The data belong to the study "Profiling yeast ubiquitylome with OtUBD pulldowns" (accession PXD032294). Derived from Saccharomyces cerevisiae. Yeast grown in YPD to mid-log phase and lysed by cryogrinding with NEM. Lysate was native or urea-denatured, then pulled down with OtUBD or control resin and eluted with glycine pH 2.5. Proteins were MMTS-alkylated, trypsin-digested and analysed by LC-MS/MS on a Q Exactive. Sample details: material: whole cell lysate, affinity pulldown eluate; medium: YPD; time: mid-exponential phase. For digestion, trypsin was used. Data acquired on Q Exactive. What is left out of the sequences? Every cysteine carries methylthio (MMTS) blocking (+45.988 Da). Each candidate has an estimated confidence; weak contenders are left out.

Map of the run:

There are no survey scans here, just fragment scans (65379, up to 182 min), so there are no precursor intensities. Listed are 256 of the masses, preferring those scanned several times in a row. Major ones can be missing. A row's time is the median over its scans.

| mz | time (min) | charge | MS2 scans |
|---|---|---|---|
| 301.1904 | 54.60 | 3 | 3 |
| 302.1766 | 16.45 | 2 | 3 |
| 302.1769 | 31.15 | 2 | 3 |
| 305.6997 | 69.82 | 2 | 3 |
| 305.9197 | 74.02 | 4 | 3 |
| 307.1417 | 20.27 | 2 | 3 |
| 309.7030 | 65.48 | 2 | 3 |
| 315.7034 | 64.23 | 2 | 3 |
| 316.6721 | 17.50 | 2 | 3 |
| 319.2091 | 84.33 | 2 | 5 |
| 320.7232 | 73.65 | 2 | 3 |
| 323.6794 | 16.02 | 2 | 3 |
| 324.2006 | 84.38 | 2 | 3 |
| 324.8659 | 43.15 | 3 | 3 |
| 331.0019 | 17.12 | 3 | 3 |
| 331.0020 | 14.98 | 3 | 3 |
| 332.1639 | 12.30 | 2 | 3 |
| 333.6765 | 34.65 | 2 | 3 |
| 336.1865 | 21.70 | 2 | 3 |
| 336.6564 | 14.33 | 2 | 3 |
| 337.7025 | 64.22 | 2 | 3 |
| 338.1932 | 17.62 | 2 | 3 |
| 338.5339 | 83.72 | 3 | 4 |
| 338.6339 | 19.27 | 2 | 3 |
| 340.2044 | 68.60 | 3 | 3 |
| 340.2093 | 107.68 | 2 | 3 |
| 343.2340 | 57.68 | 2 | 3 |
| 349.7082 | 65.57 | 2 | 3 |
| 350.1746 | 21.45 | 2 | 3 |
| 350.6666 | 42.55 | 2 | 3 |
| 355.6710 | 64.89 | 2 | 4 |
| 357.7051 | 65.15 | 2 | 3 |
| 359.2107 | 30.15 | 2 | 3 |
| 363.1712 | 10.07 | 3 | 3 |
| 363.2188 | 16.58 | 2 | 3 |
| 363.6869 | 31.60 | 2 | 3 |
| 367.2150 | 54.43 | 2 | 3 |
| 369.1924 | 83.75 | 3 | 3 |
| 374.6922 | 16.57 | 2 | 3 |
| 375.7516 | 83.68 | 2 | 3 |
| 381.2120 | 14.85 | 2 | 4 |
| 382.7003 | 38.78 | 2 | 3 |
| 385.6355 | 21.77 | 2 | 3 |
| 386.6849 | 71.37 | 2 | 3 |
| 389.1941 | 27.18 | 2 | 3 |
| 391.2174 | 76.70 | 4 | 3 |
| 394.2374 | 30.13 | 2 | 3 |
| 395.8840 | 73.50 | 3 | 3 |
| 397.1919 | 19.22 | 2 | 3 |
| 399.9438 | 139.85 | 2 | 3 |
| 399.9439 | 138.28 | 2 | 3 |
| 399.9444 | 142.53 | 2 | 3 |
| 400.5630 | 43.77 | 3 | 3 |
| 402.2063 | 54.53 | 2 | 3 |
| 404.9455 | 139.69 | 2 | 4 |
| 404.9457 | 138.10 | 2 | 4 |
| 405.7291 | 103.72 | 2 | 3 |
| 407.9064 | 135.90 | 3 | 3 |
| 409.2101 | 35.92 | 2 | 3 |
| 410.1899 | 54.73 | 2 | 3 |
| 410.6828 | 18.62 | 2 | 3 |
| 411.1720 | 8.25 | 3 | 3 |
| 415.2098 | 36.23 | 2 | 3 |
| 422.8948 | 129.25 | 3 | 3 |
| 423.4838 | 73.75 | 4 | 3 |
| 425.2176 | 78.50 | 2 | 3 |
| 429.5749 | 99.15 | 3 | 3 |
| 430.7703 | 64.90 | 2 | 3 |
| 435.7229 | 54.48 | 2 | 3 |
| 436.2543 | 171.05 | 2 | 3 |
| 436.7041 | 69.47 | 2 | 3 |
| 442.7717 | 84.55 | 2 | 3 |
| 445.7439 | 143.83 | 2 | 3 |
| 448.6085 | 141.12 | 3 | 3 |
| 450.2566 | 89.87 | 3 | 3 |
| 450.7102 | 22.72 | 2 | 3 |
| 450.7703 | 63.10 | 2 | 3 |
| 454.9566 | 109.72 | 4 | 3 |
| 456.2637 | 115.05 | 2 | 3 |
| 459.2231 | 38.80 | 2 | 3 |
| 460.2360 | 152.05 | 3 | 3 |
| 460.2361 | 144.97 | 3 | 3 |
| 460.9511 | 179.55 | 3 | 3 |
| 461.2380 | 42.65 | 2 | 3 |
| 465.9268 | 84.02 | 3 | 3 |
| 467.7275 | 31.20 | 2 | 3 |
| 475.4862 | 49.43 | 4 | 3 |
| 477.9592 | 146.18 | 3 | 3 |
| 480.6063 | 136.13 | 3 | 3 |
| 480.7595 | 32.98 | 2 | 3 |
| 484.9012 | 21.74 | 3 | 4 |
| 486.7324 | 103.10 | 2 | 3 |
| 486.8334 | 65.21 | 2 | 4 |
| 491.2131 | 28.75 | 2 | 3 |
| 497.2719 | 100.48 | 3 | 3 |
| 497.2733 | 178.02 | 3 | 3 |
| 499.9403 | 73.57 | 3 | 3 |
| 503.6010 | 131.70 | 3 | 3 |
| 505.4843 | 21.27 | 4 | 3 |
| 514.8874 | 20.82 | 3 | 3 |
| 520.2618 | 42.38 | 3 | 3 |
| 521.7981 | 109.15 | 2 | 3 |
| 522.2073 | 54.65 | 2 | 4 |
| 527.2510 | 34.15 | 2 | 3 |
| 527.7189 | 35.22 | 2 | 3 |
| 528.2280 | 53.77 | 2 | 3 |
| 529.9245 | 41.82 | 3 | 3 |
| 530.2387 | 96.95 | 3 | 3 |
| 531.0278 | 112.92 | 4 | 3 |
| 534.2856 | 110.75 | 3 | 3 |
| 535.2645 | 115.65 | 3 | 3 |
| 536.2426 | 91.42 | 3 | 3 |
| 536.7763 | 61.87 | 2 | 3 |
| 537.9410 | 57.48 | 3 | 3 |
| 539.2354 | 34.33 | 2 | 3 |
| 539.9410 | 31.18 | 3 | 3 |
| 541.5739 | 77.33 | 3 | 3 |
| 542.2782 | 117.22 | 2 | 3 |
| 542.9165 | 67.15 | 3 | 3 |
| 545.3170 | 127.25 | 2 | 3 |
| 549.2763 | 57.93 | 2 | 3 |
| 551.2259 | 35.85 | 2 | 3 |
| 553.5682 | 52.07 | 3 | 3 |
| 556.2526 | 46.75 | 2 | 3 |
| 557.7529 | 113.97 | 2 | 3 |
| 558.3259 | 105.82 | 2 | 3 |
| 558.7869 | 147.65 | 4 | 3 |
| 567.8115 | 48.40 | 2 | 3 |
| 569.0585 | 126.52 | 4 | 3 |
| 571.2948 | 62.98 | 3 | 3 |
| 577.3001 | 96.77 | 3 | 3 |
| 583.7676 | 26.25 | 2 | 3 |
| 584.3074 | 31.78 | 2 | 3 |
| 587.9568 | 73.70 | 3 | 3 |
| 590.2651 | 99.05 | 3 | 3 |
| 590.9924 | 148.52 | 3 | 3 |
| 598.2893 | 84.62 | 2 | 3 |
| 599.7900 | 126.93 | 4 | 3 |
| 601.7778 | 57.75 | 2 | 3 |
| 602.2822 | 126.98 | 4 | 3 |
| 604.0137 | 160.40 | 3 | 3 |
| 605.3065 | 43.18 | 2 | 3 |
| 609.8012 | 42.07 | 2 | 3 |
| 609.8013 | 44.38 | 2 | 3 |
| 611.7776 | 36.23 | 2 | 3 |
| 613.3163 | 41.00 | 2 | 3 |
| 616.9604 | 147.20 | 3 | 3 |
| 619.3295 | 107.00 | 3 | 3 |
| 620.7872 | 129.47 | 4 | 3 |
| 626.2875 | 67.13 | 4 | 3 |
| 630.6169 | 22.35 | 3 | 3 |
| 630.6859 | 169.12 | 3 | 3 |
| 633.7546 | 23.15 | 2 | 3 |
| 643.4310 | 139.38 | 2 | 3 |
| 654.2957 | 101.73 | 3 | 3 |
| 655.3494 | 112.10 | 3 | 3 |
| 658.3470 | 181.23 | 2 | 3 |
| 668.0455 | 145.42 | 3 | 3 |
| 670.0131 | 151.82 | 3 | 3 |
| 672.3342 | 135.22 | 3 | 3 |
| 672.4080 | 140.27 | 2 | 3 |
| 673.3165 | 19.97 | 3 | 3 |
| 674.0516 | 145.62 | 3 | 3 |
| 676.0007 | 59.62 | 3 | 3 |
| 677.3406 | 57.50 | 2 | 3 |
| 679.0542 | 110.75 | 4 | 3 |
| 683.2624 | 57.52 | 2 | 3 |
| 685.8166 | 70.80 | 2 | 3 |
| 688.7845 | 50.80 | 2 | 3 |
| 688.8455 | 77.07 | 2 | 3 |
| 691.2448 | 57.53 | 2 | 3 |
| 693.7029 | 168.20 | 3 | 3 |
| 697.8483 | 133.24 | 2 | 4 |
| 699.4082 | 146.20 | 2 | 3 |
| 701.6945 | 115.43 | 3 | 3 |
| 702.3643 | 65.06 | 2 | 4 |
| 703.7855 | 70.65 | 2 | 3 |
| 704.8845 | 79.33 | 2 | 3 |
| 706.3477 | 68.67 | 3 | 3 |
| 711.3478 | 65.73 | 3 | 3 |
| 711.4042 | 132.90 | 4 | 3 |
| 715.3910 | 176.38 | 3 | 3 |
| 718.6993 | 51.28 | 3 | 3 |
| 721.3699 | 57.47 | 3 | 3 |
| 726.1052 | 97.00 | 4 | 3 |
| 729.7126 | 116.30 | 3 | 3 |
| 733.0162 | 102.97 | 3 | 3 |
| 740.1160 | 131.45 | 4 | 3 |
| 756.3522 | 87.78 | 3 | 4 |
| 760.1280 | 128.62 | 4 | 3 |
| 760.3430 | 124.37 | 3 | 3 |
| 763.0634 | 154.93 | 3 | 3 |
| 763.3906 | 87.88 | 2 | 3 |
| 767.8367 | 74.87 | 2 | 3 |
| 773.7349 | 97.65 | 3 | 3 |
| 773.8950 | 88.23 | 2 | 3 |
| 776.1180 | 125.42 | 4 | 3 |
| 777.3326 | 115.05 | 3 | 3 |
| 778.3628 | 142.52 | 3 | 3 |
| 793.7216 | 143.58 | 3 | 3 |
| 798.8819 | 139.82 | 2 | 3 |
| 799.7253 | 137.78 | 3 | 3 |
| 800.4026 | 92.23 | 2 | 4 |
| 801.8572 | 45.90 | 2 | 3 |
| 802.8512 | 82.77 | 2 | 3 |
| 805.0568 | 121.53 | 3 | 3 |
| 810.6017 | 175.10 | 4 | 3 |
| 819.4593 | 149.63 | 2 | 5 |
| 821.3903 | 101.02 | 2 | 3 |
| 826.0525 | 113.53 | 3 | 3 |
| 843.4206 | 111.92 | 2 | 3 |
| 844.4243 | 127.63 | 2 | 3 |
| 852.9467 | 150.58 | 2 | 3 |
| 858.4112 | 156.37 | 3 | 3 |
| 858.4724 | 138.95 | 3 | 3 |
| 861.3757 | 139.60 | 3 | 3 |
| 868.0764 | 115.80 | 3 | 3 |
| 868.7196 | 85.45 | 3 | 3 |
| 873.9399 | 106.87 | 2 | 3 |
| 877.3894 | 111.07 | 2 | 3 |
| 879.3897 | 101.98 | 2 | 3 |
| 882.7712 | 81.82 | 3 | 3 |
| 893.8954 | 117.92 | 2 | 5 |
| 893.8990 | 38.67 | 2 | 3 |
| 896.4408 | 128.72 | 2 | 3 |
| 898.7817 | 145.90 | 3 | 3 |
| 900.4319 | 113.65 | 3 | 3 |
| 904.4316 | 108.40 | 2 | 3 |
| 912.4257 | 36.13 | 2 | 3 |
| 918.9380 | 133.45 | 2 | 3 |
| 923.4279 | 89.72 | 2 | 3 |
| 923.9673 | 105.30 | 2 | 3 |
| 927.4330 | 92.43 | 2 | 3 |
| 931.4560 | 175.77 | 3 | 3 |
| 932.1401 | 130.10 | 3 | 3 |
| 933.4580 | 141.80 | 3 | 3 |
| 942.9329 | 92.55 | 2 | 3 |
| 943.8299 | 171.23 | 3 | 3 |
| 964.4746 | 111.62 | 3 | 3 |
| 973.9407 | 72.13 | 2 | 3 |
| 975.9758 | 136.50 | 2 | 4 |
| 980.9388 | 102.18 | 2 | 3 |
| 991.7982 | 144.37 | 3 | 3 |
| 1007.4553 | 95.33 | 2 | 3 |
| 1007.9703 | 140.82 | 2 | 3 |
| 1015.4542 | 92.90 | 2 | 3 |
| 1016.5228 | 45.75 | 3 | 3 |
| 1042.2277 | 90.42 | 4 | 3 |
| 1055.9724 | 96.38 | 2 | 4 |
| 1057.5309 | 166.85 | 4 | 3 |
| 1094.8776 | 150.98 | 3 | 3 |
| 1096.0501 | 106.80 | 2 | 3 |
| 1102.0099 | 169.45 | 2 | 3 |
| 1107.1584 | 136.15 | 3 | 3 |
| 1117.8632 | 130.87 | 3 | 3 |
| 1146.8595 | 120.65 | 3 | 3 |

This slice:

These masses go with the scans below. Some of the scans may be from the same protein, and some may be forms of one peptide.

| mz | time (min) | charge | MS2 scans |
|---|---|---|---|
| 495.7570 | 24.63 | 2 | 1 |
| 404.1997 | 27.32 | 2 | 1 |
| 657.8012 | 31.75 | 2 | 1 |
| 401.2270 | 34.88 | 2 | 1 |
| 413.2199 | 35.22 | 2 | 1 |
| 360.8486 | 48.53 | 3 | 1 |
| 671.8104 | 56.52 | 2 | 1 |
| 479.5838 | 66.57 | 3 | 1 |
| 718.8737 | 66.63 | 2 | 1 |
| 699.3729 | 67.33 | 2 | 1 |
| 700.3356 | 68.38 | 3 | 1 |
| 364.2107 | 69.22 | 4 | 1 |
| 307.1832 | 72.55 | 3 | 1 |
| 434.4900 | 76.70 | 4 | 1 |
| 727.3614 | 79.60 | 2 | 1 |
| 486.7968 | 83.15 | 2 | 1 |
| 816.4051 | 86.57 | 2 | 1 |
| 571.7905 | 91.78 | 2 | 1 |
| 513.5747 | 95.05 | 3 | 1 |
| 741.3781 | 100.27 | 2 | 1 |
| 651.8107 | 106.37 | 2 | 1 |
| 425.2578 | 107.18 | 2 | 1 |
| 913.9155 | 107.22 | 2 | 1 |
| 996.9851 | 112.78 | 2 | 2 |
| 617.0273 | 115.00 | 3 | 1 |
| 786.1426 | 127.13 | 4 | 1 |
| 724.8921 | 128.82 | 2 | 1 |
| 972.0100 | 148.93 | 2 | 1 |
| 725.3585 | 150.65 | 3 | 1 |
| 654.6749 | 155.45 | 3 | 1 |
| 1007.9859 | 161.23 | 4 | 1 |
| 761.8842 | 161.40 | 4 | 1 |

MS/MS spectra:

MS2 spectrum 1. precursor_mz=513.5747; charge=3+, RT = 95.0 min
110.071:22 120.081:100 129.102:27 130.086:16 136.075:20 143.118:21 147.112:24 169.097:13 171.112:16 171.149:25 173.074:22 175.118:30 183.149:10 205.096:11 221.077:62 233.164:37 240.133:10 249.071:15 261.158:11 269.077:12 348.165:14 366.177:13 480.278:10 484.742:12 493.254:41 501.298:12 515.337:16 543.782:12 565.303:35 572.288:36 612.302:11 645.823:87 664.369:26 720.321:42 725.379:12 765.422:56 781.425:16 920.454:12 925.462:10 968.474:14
Best candidate: VCFGTPEEDALRR
Chance of being right: 0.99
Assigned peaks: 120.081 (immonium F); 645.823 (y11++); 221.077 (a2); 720.321 (y12++); 493.254 (y8++); 572.288 (y10++); 175.118 (y1); 515.337 (y4); 249.071 (b2); 968.474 (y8-NH3); 543.782 (y9++); 484.742 (y8-NH3++); 205.096 (internal FG)

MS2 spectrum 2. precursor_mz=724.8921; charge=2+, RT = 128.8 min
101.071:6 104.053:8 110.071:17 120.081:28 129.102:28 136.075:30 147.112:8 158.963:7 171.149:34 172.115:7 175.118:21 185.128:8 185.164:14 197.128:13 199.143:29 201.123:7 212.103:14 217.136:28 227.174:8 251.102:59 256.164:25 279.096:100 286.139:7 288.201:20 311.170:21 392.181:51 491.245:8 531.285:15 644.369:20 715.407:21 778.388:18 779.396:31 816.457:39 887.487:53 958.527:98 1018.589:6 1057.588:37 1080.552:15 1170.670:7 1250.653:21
Best candidate: DYLVAATAINEIR
Chance of being right: 0.99
Assigned peaks: 279.096 (b2); 958.527 (y9); 251.102 (a2); 887.487 (y8); 392.181 (b3); 816.457 (y7); 1057.588 (y10); 136.075 (immonium Y); 715.407 (y6); 175.118 (y1); 288.201 (y2); 644.369 (y5); 531.285 (y4); 185.128 (internal AI); 491.245 (b4); 1170.670 (y11)

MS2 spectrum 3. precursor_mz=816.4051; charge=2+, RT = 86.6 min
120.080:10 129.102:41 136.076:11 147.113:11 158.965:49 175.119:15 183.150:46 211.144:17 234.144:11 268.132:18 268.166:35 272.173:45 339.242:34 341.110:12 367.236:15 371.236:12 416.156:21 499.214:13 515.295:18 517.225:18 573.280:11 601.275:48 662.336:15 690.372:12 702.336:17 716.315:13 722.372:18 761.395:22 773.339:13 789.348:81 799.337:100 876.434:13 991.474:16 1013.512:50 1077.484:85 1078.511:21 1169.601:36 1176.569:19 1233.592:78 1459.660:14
Best candidate: TSPLGVSNDVM(+15.99)GSVPR
Chance of being right: 0.99
Assigned peaks: 1077.484 (y10); 1233.592 (y12); 272.173 (y2); 1169.601 (y12-CH4SO); 268.166 (internal PLG); 761.395 (y7); 1176.569 (y11); 268.132 (b3-H2O); 515.295 (y5); 722.372 (y14++); 367.236 (internal PLGV); 662.336 (y6); 175.119 (y1); 876.434 (y8); 690.372 (y14-CH4SO++); 371.236 (y3)

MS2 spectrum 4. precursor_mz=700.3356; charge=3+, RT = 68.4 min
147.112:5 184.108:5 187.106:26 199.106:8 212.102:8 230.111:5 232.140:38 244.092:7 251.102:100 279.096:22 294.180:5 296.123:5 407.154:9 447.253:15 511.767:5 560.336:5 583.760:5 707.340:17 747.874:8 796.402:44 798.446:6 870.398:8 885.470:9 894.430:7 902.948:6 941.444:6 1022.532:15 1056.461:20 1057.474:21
Best candidate: DYQTPTIEEHSTHLSNVK
Chance of being right: 0.90
Assigned peaks: 251.102 (a2); 796.402 (y14++); 279.096 (b2); 1022.532 (y9); 447.253 (y4); 407.154 (b3); 885.470 (y8); 212.102 (internal QT-H2O); 870.398 (b15++); 747.874 (y13++); 199.106 (internal TP); 798.446 (y7); 511.767 (y9++); 560.336 (y5); 147.112 (y1); 230.111 (internal QT)

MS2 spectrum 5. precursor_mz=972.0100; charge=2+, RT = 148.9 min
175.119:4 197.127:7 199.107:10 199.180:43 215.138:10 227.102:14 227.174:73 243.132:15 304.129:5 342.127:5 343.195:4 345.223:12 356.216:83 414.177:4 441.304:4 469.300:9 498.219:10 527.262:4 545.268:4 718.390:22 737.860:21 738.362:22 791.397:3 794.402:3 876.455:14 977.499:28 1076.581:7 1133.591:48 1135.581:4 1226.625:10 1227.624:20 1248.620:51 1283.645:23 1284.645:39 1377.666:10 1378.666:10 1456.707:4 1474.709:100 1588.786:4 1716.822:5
Best candidate: ILELPEN(+0.98)GVTGTPFEGLR
Chance of being right: 0.99
Assigned peaks: 1474.709 (y14); 356.216 (b3); 227.174 (b2); 1248.620 (y12); 1133.591 (y11); 199.180 (a2); 977.499 (y9); 718.390 (y6); 738.362 (y14++ isotope); 737.860 (y14++); 243.132 (internal LE); 227.102 (internal PE); 876.455 (y8); 345.223 (y3); 1378.666 (y13 isotope); 498.219 (internal PEN(+0.98)GV); 1377.666 (y13); 199.107 (internal TP); 215.138 (internal LE-CO); 469.300 (b4); 1076.581 (y10); 1716.822 (y16); 342.127 (internal PEN(+0.98)); 175.119 (y1); 1456.707 (y14-H2O); 441.304 (a4); 794.402 (y15++)

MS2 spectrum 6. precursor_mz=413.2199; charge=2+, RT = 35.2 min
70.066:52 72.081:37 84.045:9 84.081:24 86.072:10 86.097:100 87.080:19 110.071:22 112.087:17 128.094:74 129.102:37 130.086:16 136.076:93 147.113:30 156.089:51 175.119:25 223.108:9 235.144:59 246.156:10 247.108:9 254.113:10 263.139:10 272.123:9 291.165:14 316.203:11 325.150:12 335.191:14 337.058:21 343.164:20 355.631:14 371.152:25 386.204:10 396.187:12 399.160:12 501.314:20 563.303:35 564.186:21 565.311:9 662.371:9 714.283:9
Best candidate: YVVETSK
Chance of being right: 0.98
Assigned peaks: 136.076 (immonium Y); 235.144 (a2); 72.081 (immonium V); 129.102 (y1-H2O); 563.303 (y5); 147.113 (y1); 84.081 (immonium K-NH3); 130.086 (y1-NH3); 335.191 (y3); 263.139 (b2); 84.045 (immonium E-H2O); 662.371 (y6)

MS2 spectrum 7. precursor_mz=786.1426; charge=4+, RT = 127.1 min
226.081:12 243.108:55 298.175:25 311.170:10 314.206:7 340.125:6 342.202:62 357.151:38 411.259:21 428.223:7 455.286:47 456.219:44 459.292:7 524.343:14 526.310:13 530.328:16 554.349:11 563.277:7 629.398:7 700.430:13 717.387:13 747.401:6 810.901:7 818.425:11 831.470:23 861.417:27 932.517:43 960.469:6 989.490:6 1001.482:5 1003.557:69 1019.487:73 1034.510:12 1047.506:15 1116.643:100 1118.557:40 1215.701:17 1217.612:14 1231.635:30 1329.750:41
Best candidate: no reliable match

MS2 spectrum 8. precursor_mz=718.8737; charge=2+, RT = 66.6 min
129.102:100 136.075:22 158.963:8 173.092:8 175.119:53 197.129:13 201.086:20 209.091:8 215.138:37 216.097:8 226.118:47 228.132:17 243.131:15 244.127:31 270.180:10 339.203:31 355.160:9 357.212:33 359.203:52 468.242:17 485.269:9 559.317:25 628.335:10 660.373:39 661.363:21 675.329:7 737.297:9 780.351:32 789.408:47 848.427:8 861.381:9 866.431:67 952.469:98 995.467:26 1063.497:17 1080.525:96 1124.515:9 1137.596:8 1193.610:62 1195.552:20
Best candidate: DKLQYETSIPSR
Chance of being right: 0.99
Assigned peaks: 952.469 (y8); 1080.525 (y9); 1193.610 (y10); 175.119 (y1); 359.203 (y3); 789.408 (y7); 226.118 (b2-H2O); 660.373 (y6); 357.212 (b3); 244.127 (b2); 339.203 (b3-H2O); 559.317 (y5); 136.075 (immonium Y); 661.363 (y11++); 468.242 (b4-NH3); 1063.497 (y9-NH3); 485.269 (b4)

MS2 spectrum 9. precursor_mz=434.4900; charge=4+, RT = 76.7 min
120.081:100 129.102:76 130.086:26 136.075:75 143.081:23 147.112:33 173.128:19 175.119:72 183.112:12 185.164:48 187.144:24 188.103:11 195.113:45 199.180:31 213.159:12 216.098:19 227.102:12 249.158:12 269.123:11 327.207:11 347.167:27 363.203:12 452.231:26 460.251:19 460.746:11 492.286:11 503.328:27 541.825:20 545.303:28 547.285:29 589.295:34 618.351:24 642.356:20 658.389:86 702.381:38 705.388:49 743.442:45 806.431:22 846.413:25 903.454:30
Best candidate: KYAPELLNTSDSLKR
Chance of being right: 0.99
Assigned peaks: 136.075 (immonium Y); 175.119 (y1); 705.388 (y6); 702.381 (b6); 589.295 (b5); 903.454 (y8-NH3); 503.328 (y4); 452.231 (y8-NH3++); 618.351 (y5); 806.431 (y7); 460.251 (b4); 363.203 (b3); 460.746 (y8++)

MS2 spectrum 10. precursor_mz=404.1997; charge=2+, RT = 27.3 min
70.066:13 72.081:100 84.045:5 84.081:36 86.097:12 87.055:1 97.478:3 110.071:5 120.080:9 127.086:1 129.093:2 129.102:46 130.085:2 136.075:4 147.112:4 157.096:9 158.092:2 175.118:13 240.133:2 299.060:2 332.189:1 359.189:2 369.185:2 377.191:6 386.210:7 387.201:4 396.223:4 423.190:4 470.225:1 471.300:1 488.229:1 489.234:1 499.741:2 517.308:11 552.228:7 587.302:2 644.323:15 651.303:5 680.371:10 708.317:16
Best candidate: VGVEM(+15.99)EK
Chance of being right: 0.99
Assigned peaks: 72.081 (immonium V); 129.102 (a2); 84.081 (immonium K-NH3); 708.317 (y6); 644.323 (y6-CH4SO); 157.096 (b2); 552.228 (y4); 84.045 (immonium E-H2O); 651.303 (y5); 147.112 (y1); 423.190 (y3); 130.085 (y1-NH3); 587.302 (y5-CH4SO); 359.189 (y3-CH4SO); 488.229 (y4-CH4SO)

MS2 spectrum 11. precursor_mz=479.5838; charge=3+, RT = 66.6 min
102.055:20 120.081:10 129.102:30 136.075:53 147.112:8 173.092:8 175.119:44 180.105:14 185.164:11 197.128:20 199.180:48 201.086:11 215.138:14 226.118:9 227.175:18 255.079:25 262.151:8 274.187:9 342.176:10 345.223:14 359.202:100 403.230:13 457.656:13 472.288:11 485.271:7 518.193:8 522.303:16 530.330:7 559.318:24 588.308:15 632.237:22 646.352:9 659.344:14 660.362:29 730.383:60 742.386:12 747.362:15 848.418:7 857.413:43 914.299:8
Same neutral mass as scan 8, at another charge and at about the same time. Shared peaks include scan 8's b4, y1, y3, y5 and y6.
Best candidate: DKLQYETSIPSR
Chance of being right: 0.99
Assigned peaks: 359.202 (y3); 136.075 (immonium Y); 175.119 (y1); 660.362 (y6); 559.318 (y5); 102.055 (immonium E); 180.105 (y3++); 472.288 (y4); 342.176 (y3-NH3); 226.118 (b2-H2O); 262.151 (y2); 485.271 (b4)

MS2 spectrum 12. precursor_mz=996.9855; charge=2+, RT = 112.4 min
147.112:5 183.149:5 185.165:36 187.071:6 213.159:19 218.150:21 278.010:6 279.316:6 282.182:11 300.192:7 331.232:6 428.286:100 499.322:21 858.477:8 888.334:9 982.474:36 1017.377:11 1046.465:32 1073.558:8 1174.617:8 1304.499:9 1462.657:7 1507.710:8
Best candidate: not identified

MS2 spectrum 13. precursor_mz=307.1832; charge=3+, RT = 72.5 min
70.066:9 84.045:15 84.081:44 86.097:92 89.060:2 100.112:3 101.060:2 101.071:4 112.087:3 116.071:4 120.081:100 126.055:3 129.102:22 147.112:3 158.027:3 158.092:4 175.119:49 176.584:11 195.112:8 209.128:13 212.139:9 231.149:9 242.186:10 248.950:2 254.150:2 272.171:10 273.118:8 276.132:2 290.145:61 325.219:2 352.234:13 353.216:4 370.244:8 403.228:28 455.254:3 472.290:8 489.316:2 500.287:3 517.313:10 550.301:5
Best candidate: KLQFLDR
Chance of being right: 0.99
Assigned peaks: 120.081 (immonium F); 86.097 (immonium L/I); 290.145 (y2); 175.119 (y1); 84.081 (immonium K-NH3); 403.228 (y3); 84.045 (immonium Q-NH3); 352.234 (b3-H2O); 242.186 (b2); 517.313 (b4); 370.244 (b3); 273.118 (y2-NH3); 550.301 (y4); 353.216 (b3-NH3); 101.071 (immonium Q); 158.092 (y1-NH3); 500.287 (b4-NH3); 112.087 (immonium R-NH3); 276.132 (internal QF); 489.316 (a4)

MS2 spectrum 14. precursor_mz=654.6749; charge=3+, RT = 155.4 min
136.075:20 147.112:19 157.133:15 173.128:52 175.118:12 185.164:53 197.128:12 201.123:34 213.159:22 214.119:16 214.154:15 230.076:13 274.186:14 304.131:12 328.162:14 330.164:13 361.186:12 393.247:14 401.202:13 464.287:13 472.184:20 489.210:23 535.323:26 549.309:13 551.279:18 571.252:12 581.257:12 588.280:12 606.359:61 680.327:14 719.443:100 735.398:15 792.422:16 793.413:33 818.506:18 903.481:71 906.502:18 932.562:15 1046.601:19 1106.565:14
Best candidate: none found
Seems to contain ions of: SLEAILVDMTSK, 2+, precursor 653.85. Ions: 147.112 (y1); 201.123 (b2); 330.164 (b3); 401.202 (b4); 581.257 (y5); 680.327 (y6); 793.413 (y7); 906.502 (y8)

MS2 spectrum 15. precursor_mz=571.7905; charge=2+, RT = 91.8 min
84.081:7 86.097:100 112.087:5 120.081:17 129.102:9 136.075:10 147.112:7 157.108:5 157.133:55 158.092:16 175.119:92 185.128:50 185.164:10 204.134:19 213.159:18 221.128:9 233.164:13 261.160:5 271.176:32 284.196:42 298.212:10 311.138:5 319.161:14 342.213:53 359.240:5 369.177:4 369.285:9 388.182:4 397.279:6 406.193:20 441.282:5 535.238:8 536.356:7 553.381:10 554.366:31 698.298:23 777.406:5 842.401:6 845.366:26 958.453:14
Best candidate: AIVFYETDGK
Chance of being right: 0.70
Assigned peaks: 86.097 (immonium L/I); 157.133 (a2); 185.128 (b2); 284.196 (b3); 204.134 (y2); 213.159 (internal IV); 120.081 (immonium F); 958.453 (y8); 319.161 (y3); 185.164 (internal IV-CO); 136.075 (immonium Y); 129.102 (y1-H2O); 147.112 (y1); 84.081 (immonium K-NH3); 311.138 (internal FY)

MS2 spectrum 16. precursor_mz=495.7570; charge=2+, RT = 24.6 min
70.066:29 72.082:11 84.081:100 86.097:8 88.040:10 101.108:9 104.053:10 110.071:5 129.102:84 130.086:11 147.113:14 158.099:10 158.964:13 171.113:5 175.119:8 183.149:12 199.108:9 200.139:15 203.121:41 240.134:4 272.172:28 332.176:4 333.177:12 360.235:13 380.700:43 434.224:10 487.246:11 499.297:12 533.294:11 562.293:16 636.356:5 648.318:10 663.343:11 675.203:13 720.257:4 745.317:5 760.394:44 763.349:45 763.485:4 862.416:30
Best candidate: KVDDVTGEK
Chance of being right: 0.99
Assigned peaks: 84.081 (immonium K-NH3); 129.102 (y1-H2O); 763.349 (y7); 862.416 (y8); 147.113 (y1); 333.177 (y3); 487.246 (precursor-NH3++); 130.086 (y1-NH3); 533.294 (y5); 72.082 (immonium V); 648.318 (y6); 434.224 (y4); 88.040 (immonium D); 101.108 (a1)

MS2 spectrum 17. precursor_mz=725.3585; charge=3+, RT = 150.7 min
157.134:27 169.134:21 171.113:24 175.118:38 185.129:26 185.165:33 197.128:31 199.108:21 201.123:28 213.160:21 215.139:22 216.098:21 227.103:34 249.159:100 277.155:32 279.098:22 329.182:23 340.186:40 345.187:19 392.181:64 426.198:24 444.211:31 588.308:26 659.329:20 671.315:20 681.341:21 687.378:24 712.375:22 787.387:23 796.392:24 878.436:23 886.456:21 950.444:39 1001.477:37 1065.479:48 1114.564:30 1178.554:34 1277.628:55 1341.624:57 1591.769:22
Best candidate: IYDLNTIYIDYQHLSM(+15.99)R
Chance of being right: 0.99
Assigned peaks: 249.159 (a2); 392.181 (b3); 1341.624 (y10); 1277.628 (y10-CH4SO); 1065.479 (y8); 950.444 (y7); 175.118 (y1); 1001.477 (y8-CH4SO); 1178.554 (y9); 277.155 (b2); 444.211 (internal DLNT); 1114.564 (y9-CH4SO); 329.182 (internal LNT); 787.387 (y6); 886.456 (y7-CH4SO); 671.315 (y10++); 659.329 (y5); 345.187 (y3-CH4SO)

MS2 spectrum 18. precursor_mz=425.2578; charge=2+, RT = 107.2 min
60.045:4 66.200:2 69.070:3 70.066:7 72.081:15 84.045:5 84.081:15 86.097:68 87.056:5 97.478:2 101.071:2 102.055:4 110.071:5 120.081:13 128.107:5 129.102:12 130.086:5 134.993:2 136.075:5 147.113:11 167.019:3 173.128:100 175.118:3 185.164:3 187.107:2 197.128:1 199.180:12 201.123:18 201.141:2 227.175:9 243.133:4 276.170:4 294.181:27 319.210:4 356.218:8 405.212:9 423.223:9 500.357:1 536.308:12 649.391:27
Best candidate: SIIIEFK
Chance of being right: 0.98
Assigned peaks: 173.128 (a2); 86.097 (immonium L/I); 294.181 (y2); 649.391 (y5); 201.123 (b2); 84.081 (immonium K-NH3); 120.081 (immonium F); 536.308 (y4); 129.102 (y1-H2O); 199.180 (internal II-CO); 147.113 (y1); 405.212 (y3-H2O); 423.223 (y3); 227.175 (internal II); 356.218 (internal IIE); 130.086 (y1-NH3); 84.045 (immonium E-H2O); 60.045 (a1); 276.170 (y2-H2O); 102.055 (immonium E); 243.133 (internal IE)

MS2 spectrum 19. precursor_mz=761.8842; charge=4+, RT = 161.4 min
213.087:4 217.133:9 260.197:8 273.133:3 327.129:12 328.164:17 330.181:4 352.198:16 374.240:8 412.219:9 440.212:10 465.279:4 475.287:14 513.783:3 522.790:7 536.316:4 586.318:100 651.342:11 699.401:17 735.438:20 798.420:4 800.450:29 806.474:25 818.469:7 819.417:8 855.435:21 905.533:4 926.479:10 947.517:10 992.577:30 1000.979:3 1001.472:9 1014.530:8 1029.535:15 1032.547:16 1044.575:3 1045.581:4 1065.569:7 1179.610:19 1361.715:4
Best candidate: ITHLADFGPLTDKLDVDCPFTIPDNLK
Chance of being right: 0.99
Assigned peaks: 586.318 (y5); 800.450 (y7); 855.435 (b8); 699.401 (y6); 352.198 (b3); 327.129 (internal PDN); 651.342 (b6); 947.517 (y8); 926.479 (b17++); 440.212 (internal IPDN); 374.240 (y3); 819.417 (b15++); 260.197 (y2); 1065.569 (b10); 522.790 (y9++); 213.087 (internal PD); 465.279 (b4); 536.316 (b5); 1045.581 (y9 isotope); 798.420 (b7); 1044.575 (y9); 513.783 (y9-H2O++); 1000.979 (b18++)

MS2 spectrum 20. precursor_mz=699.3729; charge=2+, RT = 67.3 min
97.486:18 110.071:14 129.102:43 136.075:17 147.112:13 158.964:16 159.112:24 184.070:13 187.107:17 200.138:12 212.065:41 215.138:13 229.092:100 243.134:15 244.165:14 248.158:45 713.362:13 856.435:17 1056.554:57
Best candidate: NNISLAHSALETK
Chance of being right: 0.90
Assigned peaks: 229.092 (b2); 1056.554 (y10); 248.158 (y2); 129.102 (y1-H2O); 212.065 (b2-NH3); 243.134 (internal LE); 110.071 (immonium H); 147.112 (y1); 215.138 (internal LE-CO)

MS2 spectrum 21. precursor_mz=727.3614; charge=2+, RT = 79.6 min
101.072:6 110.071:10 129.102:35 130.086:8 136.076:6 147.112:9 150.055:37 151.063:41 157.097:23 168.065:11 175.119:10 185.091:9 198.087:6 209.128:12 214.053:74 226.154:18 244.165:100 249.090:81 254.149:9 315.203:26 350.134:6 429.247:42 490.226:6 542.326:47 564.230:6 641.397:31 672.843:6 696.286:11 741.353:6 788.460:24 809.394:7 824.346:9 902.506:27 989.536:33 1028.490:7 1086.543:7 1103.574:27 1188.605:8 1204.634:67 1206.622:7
Best candidate: TM(+15.99)TNSNFVLNAPK selected as M+1
Chance of being right: 0.99
Assigned peaks: 244.165 (y2); 249.090 (b2); 1204.634 (y11); 542.326 (y5); 429.247 (y4); 129.102 (y1-H2O); 989.536 (y9); 641.397 (y6); 1103.574 (y10); 902.506 (y8); 315.203 (y3); 788.460 (y7); 226.154 (y2-H2O); 147.112 (y1); 185.091 (b2-CH4SO); 130.086 (y1-NH3); 1086.543 (y10-NH3); 350.134 (b3)

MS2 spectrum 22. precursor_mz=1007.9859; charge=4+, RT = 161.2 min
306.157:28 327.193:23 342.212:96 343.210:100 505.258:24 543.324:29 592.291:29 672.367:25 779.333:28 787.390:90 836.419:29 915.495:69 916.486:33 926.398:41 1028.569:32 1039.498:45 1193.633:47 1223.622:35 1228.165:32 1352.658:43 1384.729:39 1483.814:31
Best candidate: none found

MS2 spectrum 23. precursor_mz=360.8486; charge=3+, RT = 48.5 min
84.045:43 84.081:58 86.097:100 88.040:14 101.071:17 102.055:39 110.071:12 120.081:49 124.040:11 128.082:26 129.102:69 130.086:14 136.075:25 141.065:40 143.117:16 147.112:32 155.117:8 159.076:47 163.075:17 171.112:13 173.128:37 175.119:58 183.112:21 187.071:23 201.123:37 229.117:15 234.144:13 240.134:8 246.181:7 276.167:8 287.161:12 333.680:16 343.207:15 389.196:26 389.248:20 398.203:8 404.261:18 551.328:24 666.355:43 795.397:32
Best candidate: GEVEDFTKR
Chance of being right: 0.99
Assigned peaks: 175.119 (y1); 84.081 (immonium K-NH3); 120.081 (immonium F); 159.076 (a2); 84.045 (immonium E-H2O); 666.355 (y5); 102.055 (immonium E); 795.397 (y6); 389.196 (y6-H2O++); 551.328 (y4); 187.071 (b2); 404.261 (y3); 333.680 (y5++); 88.040 (immonium D); 398.203 (y6++); 276.167 (y4++)

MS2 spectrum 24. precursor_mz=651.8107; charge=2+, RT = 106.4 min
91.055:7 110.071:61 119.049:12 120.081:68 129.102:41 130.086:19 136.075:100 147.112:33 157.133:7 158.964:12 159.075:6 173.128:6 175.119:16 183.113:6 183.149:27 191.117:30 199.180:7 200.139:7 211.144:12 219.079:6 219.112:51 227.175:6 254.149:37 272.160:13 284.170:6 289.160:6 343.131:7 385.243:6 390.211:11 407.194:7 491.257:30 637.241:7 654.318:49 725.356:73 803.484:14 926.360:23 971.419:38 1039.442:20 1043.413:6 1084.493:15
Best candidate: no reliable match

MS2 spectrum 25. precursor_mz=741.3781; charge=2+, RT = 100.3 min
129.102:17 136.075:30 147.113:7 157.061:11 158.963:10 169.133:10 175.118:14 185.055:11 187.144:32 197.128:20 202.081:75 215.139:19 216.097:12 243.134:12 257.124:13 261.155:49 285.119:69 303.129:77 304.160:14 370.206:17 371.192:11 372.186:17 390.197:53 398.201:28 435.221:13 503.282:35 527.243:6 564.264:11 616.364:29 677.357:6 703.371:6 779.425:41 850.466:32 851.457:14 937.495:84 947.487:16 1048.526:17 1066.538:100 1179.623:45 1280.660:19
Best candidate: SNTLESAYLIEGGK
Chance of being right: 0.99
Assigned peaks: 1066.538 (y10); 937.495 (y9); 303.129 (b3); 202.081 (b2); 285.119 (b3-H2O); 390.197 (y4); 261.155 (y3); 1179.623 (y11); 779.425 (y7); 503.282 (y5); 187.144 (internal TL-CO); 850.466 (y8); 136.075 (immonium Y); 616.364 (y6); 398.201 (b4-H2O); 197.128 (internal TL-H2O); 215.139 (internal TL); 1280.660 (y12); 1048.526 (y10-H2O); 129.102 (y1-H2O); 372.186 (y4-H2O); 435.221 (internal SAYL); 243.134 (internal LE); 216.097 (internal NT); 185.055 (b2-NH3); 147.113 (y1); 527.243 (b5-H2O)

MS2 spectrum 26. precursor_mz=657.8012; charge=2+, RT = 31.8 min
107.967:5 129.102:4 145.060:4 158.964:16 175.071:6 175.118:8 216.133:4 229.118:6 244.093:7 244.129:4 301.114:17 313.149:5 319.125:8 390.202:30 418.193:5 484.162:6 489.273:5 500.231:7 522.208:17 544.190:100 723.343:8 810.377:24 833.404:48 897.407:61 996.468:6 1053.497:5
Best candidate: SSSGVSSSM(+15.99)VSQR
Chance of being right: 0.99
Assigned peaks: 897.407 (y8); 833.404 (y8-CH4SO); 390.202 (y3); 810.377 (y7); 301.114 (b4-H2O); 319.125 (b4); 175.118 (y1); 723.343 (y6); 244.093 (b3-H2O); 996.468 (y9); 175.071 (b2); 1053.497 (y10); 418.193 (b5); 489.273 (y4); 145.060 (internal SG); 244.129 (internal SGV)

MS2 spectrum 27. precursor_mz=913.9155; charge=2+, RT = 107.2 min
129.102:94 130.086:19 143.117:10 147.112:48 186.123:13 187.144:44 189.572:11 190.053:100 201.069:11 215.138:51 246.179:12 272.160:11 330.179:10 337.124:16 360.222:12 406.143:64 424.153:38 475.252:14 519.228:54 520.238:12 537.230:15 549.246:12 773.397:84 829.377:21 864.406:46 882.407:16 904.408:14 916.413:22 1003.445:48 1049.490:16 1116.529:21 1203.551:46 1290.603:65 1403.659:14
Best candidate: (+42.01)-M(+15.99)FSLSSLSSSGGHSEQK
Chance of being right: 0.99
Assigned peaks: 190.053 (b1); 129.102 (y1-H2O); 1290.603 (y13); 406.143 (b3-H2O); 519.228 (b4-H2O); 1003.445 (y10); 147.112 (y1); 1203.551 (y12); 424.153 (b3); 916.413 (y9); 1116.529 (y11); 829.377 (y8); 130.086 (y1-NH3); 337.124 (b2); 537.230 (b4); 1403.659 (y14)

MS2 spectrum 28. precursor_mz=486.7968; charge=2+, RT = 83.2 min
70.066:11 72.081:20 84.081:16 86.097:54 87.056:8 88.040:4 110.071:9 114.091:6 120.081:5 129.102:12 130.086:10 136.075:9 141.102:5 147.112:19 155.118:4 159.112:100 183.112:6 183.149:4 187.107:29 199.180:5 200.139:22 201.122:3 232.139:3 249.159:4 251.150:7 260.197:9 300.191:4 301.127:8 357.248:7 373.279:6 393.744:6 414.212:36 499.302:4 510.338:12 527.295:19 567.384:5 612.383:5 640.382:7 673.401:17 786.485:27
Best candidate: SVLYHILK
Chance of being right: 0.99
Assigned peaks: 159.112 (a2); 86.097 (immonium L/I); 414.212 (internal LYH); 187.107 (b2); 786.485 (y6); 72.081 (immonium V); 527.295 (internal LYHI); 147.112 (y1); 673.401 (y5); 84.081 (immonium K-NH3); 129.102 (y1-H2O); 510.338 (y4); 130.086 (y1-NH3); 260.197 (y2); 136.075 (immonium Y); 110.071 (immonium H); 301.127 (internal YH); 251.150 (internal HI); 393.744 (y6++); 373.279 (y3); 300.191 (b3)

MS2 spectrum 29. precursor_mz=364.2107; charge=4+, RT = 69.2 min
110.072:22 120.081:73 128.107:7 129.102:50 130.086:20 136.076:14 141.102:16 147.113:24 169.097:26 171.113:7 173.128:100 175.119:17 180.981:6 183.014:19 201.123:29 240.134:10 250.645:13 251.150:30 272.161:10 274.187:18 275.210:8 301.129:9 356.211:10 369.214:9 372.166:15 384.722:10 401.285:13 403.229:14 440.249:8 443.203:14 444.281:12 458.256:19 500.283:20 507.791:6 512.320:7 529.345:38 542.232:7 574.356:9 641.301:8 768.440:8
Best candidate: SIAPAVFGHEAVKK
Chance of being right: 0.99
Assigned peaks: 173.128 (a2); 120.081 (immonium F); 129.102 (y1-H2O); 201.123 (b2); 169.097 (internal AP); 147.113 (y1); 110.072 (immonium H); 130.086 (y1-NH3); 458.256 (y8++); 141.102 (internal AP-CO); 272.161 (b3); 240.134 (internal APA); 356.211 (y6++); 384.722 (y7++); 369.214 (b4); 574.356 (y5); 440.249 (b5); 768.440 (y7); 275.210 (y2); 171.113 (internal AV); 507.791 (y9++)

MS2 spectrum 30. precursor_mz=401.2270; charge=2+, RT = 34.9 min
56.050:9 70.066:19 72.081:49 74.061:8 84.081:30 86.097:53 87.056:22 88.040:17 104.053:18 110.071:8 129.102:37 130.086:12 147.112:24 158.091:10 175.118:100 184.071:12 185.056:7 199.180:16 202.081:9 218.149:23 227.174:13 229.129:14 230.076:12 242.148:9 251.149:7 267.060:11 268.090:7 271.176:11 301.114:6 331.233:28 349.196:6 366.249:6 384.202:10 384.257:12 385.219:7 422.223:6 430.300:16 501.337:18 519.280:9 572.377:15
Best candidate: NDAAVIAK
Chance of being right: 0.99
Assigned peaks: 86.097 (immonium L/I); 72.081 (immonium V); 129.102 (y1-H2O); 84.081 (immonium K-NH3); 331.233 (y3); 147.112 (y1); 218.149 (y2); 87.056 (a1); 501.337 (y5); 88.040 (immonium D); 430.300 (y4); 572.377 (y6); 130.086 (y1-NH3); 230.076 (b2); 202.081 (a2); 242.148 (internal AAV); 301.114 (b3)

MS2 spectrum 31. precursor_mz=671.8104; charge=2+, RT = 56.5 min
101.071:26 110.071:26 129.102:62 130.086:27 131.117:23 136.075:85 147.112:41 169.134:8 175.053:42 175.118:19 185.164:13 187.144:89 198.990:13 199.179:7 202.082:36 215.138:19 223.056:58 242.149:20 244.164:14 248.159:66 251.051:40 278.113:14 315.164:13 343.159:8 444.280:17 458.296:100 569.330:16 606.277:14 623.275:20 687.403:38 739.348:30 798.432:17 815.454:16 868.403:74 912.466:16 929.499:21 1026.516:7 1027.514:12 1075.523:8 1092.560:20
Best candidate: TCYNQTQPITK
Chance of being right: 0.99
Assigned peaks: 458.296 (y4); 187.144 (internal IT-CO); 136.075 (immonium Y); 248.159 (y2); 129.102 (y1-H2O); 223.056 (a2); 147.112 (y1); 251.051 (b2); 687.403 (y6); 130.086 (y1-NH3); 101.071 (immonium Q); 929.499 (y8); 1092.560 (y9); 215.138 (internal IT); 798.432 (y7-NH3); 912.466 (y8-NH3); 569.330 (y5-NH3); 815.454 (y7); 278.113 (internal YN)

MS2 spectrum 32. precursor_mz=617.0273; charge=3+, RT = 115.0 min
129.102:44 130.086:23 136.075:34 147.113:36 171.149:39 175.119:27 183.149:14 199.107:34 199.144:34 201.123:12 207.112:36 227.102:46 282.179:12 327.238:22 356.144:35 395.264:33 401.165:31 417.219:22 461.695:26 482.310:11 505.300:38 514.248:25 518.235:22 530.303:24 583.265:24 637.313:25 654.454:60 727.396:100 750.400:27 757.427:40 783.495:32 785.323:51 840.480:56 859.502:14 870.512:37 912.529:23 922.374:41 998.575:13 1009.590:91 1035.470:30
Best candidate: KVVPSSEIPEEPAILIK
Chance of being right: 0.90
Assigned peaks: 727.396 (b7); 1009.590 (y9); 654.454 (y6); 840.480 (b8); 129.102 (y1-H2O); 505.300 (y9++); 147.113 (y1); 356.144 (internal PEE); 395.264 (internal PAIL); 783.495 (y7); 401.165 (internal PSSE); 514.248 (internal PSSEI); 637.313 (internal PEEPAI); 130.086 (y1-NH3); 912.529 (y8); 327.238 (b3); 282.179 (internal PAI)

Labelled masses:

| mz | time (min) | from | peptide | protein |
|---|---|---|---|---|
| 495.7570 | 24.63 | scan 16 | KVDDVTGEK | MCM6 |
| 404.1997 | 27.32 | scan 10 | VGVEM(+15.99)EK | CCA1 |
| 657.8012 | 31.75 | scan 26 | SSSGVSSSM(+15.99)VSQR | CLA4 |
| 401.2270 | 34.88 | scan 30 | NDAAVIAK | CCA1 |
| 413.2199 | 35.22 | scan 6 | YVVETSK | ADH5 |
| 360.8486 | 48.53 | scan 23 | GEVEDFTKR | CCA1 |
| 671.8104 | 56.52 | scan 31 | TCYNQTQPITK | CLA4 |
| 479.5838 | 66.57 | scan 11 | DKLQYETSIPSR | ART5 |
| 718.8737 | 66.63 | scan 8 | DKLQYETSIPSR | ART5 |
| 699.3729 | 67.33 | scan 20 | NNISLAHSALETK | COG4 |
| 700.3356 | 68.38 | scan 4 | DYQTPTIEEHSTHLSNVK | NAB6 |
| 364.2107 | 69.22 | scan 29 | SIAPAVFGHEAVKK | MCM6 |
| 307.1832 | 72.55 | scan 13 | KLQFLDR | NAB6 |
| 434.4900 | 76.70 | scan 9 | KYAPELLNTSDSLKR | MCM6 |
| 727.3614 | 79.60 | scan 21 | TM(+15.99)TNSNFVLNAPK selected as M+1 | CCA1 |
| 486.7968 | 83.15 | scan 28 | SVLYHILK | REP1 |
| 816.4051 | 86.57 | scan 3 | TSPLGVSNDVM(+15.99)GSVPR | SUR1 |
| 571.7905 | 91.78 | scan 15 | AIVFYETDGK (uncertain) | ADH5, if the peptide is right |
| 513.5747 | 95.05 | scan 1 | VCFGTPEEDALRR | CCA1 |
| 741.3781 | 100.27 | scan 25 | SNTLESAYLIEGGK | NAB6 |
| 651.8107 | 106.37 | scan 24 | not assigned | - |
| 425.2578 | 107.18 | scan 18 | SIIIEFK | NAB6 |
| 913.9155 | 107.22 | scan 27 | (+42.01)-M(+15.99)FSLSSLSSSGGHSEQK | ART5 |
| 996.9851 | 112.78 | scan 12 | not assigned | - |
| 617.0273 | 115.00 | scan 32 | KVVPSSEIPEEPAILIK | COG4 |
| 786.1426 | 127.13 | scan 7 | not assigned | - |
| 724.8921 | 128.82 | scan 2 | DYLVAATAINEIR | COG4 |
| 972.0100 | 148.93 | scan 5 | ILELPEN(+0.98)GVTGTPFEGLR | ART5 |
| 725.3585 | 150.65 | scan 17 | IYDLNTIYIDYQHLSM(+15.99)R | MCM6 |
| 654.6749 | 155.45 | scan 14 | not assigned | - |
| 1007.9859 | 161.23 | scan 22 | not assigned | - |
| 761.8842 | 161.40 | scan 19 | ITHLADFGPLTDKLDVDCPFTIPDNLK | ART5 |

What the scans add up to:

- Scans 1, 10, 21, 23 and 30: 5 peptides of CCA tRNA nucleotidyltransferase, mitochondrial (CCA1, P21269). These scans cover residues 17-29, 160-172, 186-194, 261-267 and 399-406 of its 546 residues.
- Scans 2, 20 and 32: 3 peptides of Conserved oligomeric Golgi complex subunit 4 (COG4, Q06096). These scans cover residues 135-160 and 175-191 of its 861 residues.
- Scans 4, 13, 18 and 25: 4 peptides of RNA-binding protein NAB6 (NAB6, Q03735). These scans cover residues 237-250, 352-358, 370-376 and 547-564 of its 1134 residues.
- Scans 5, 8, 11, 19 and 27: 4 peptides of Arrestin-related trafficking adapter 5 (ART5, P53244). These scans cover residues 1-17, 177-194, 334-345 and 398-424 of its 586 residues.
- Scans 9, 16, 17 and 29: 4 peptides of DNA replication licensing factor MCM6 (MCM6, P53091). These scans cover residues 102-110, 145-161, 191-205 and 532-545 of its 1017 residues.
- Scans 26 and 31: 2 peptides of Serine/threonine-protein kinase CLA4 (CLA4, P48562). These scans cover residues 33-43 and 286-298 of its 842 residues.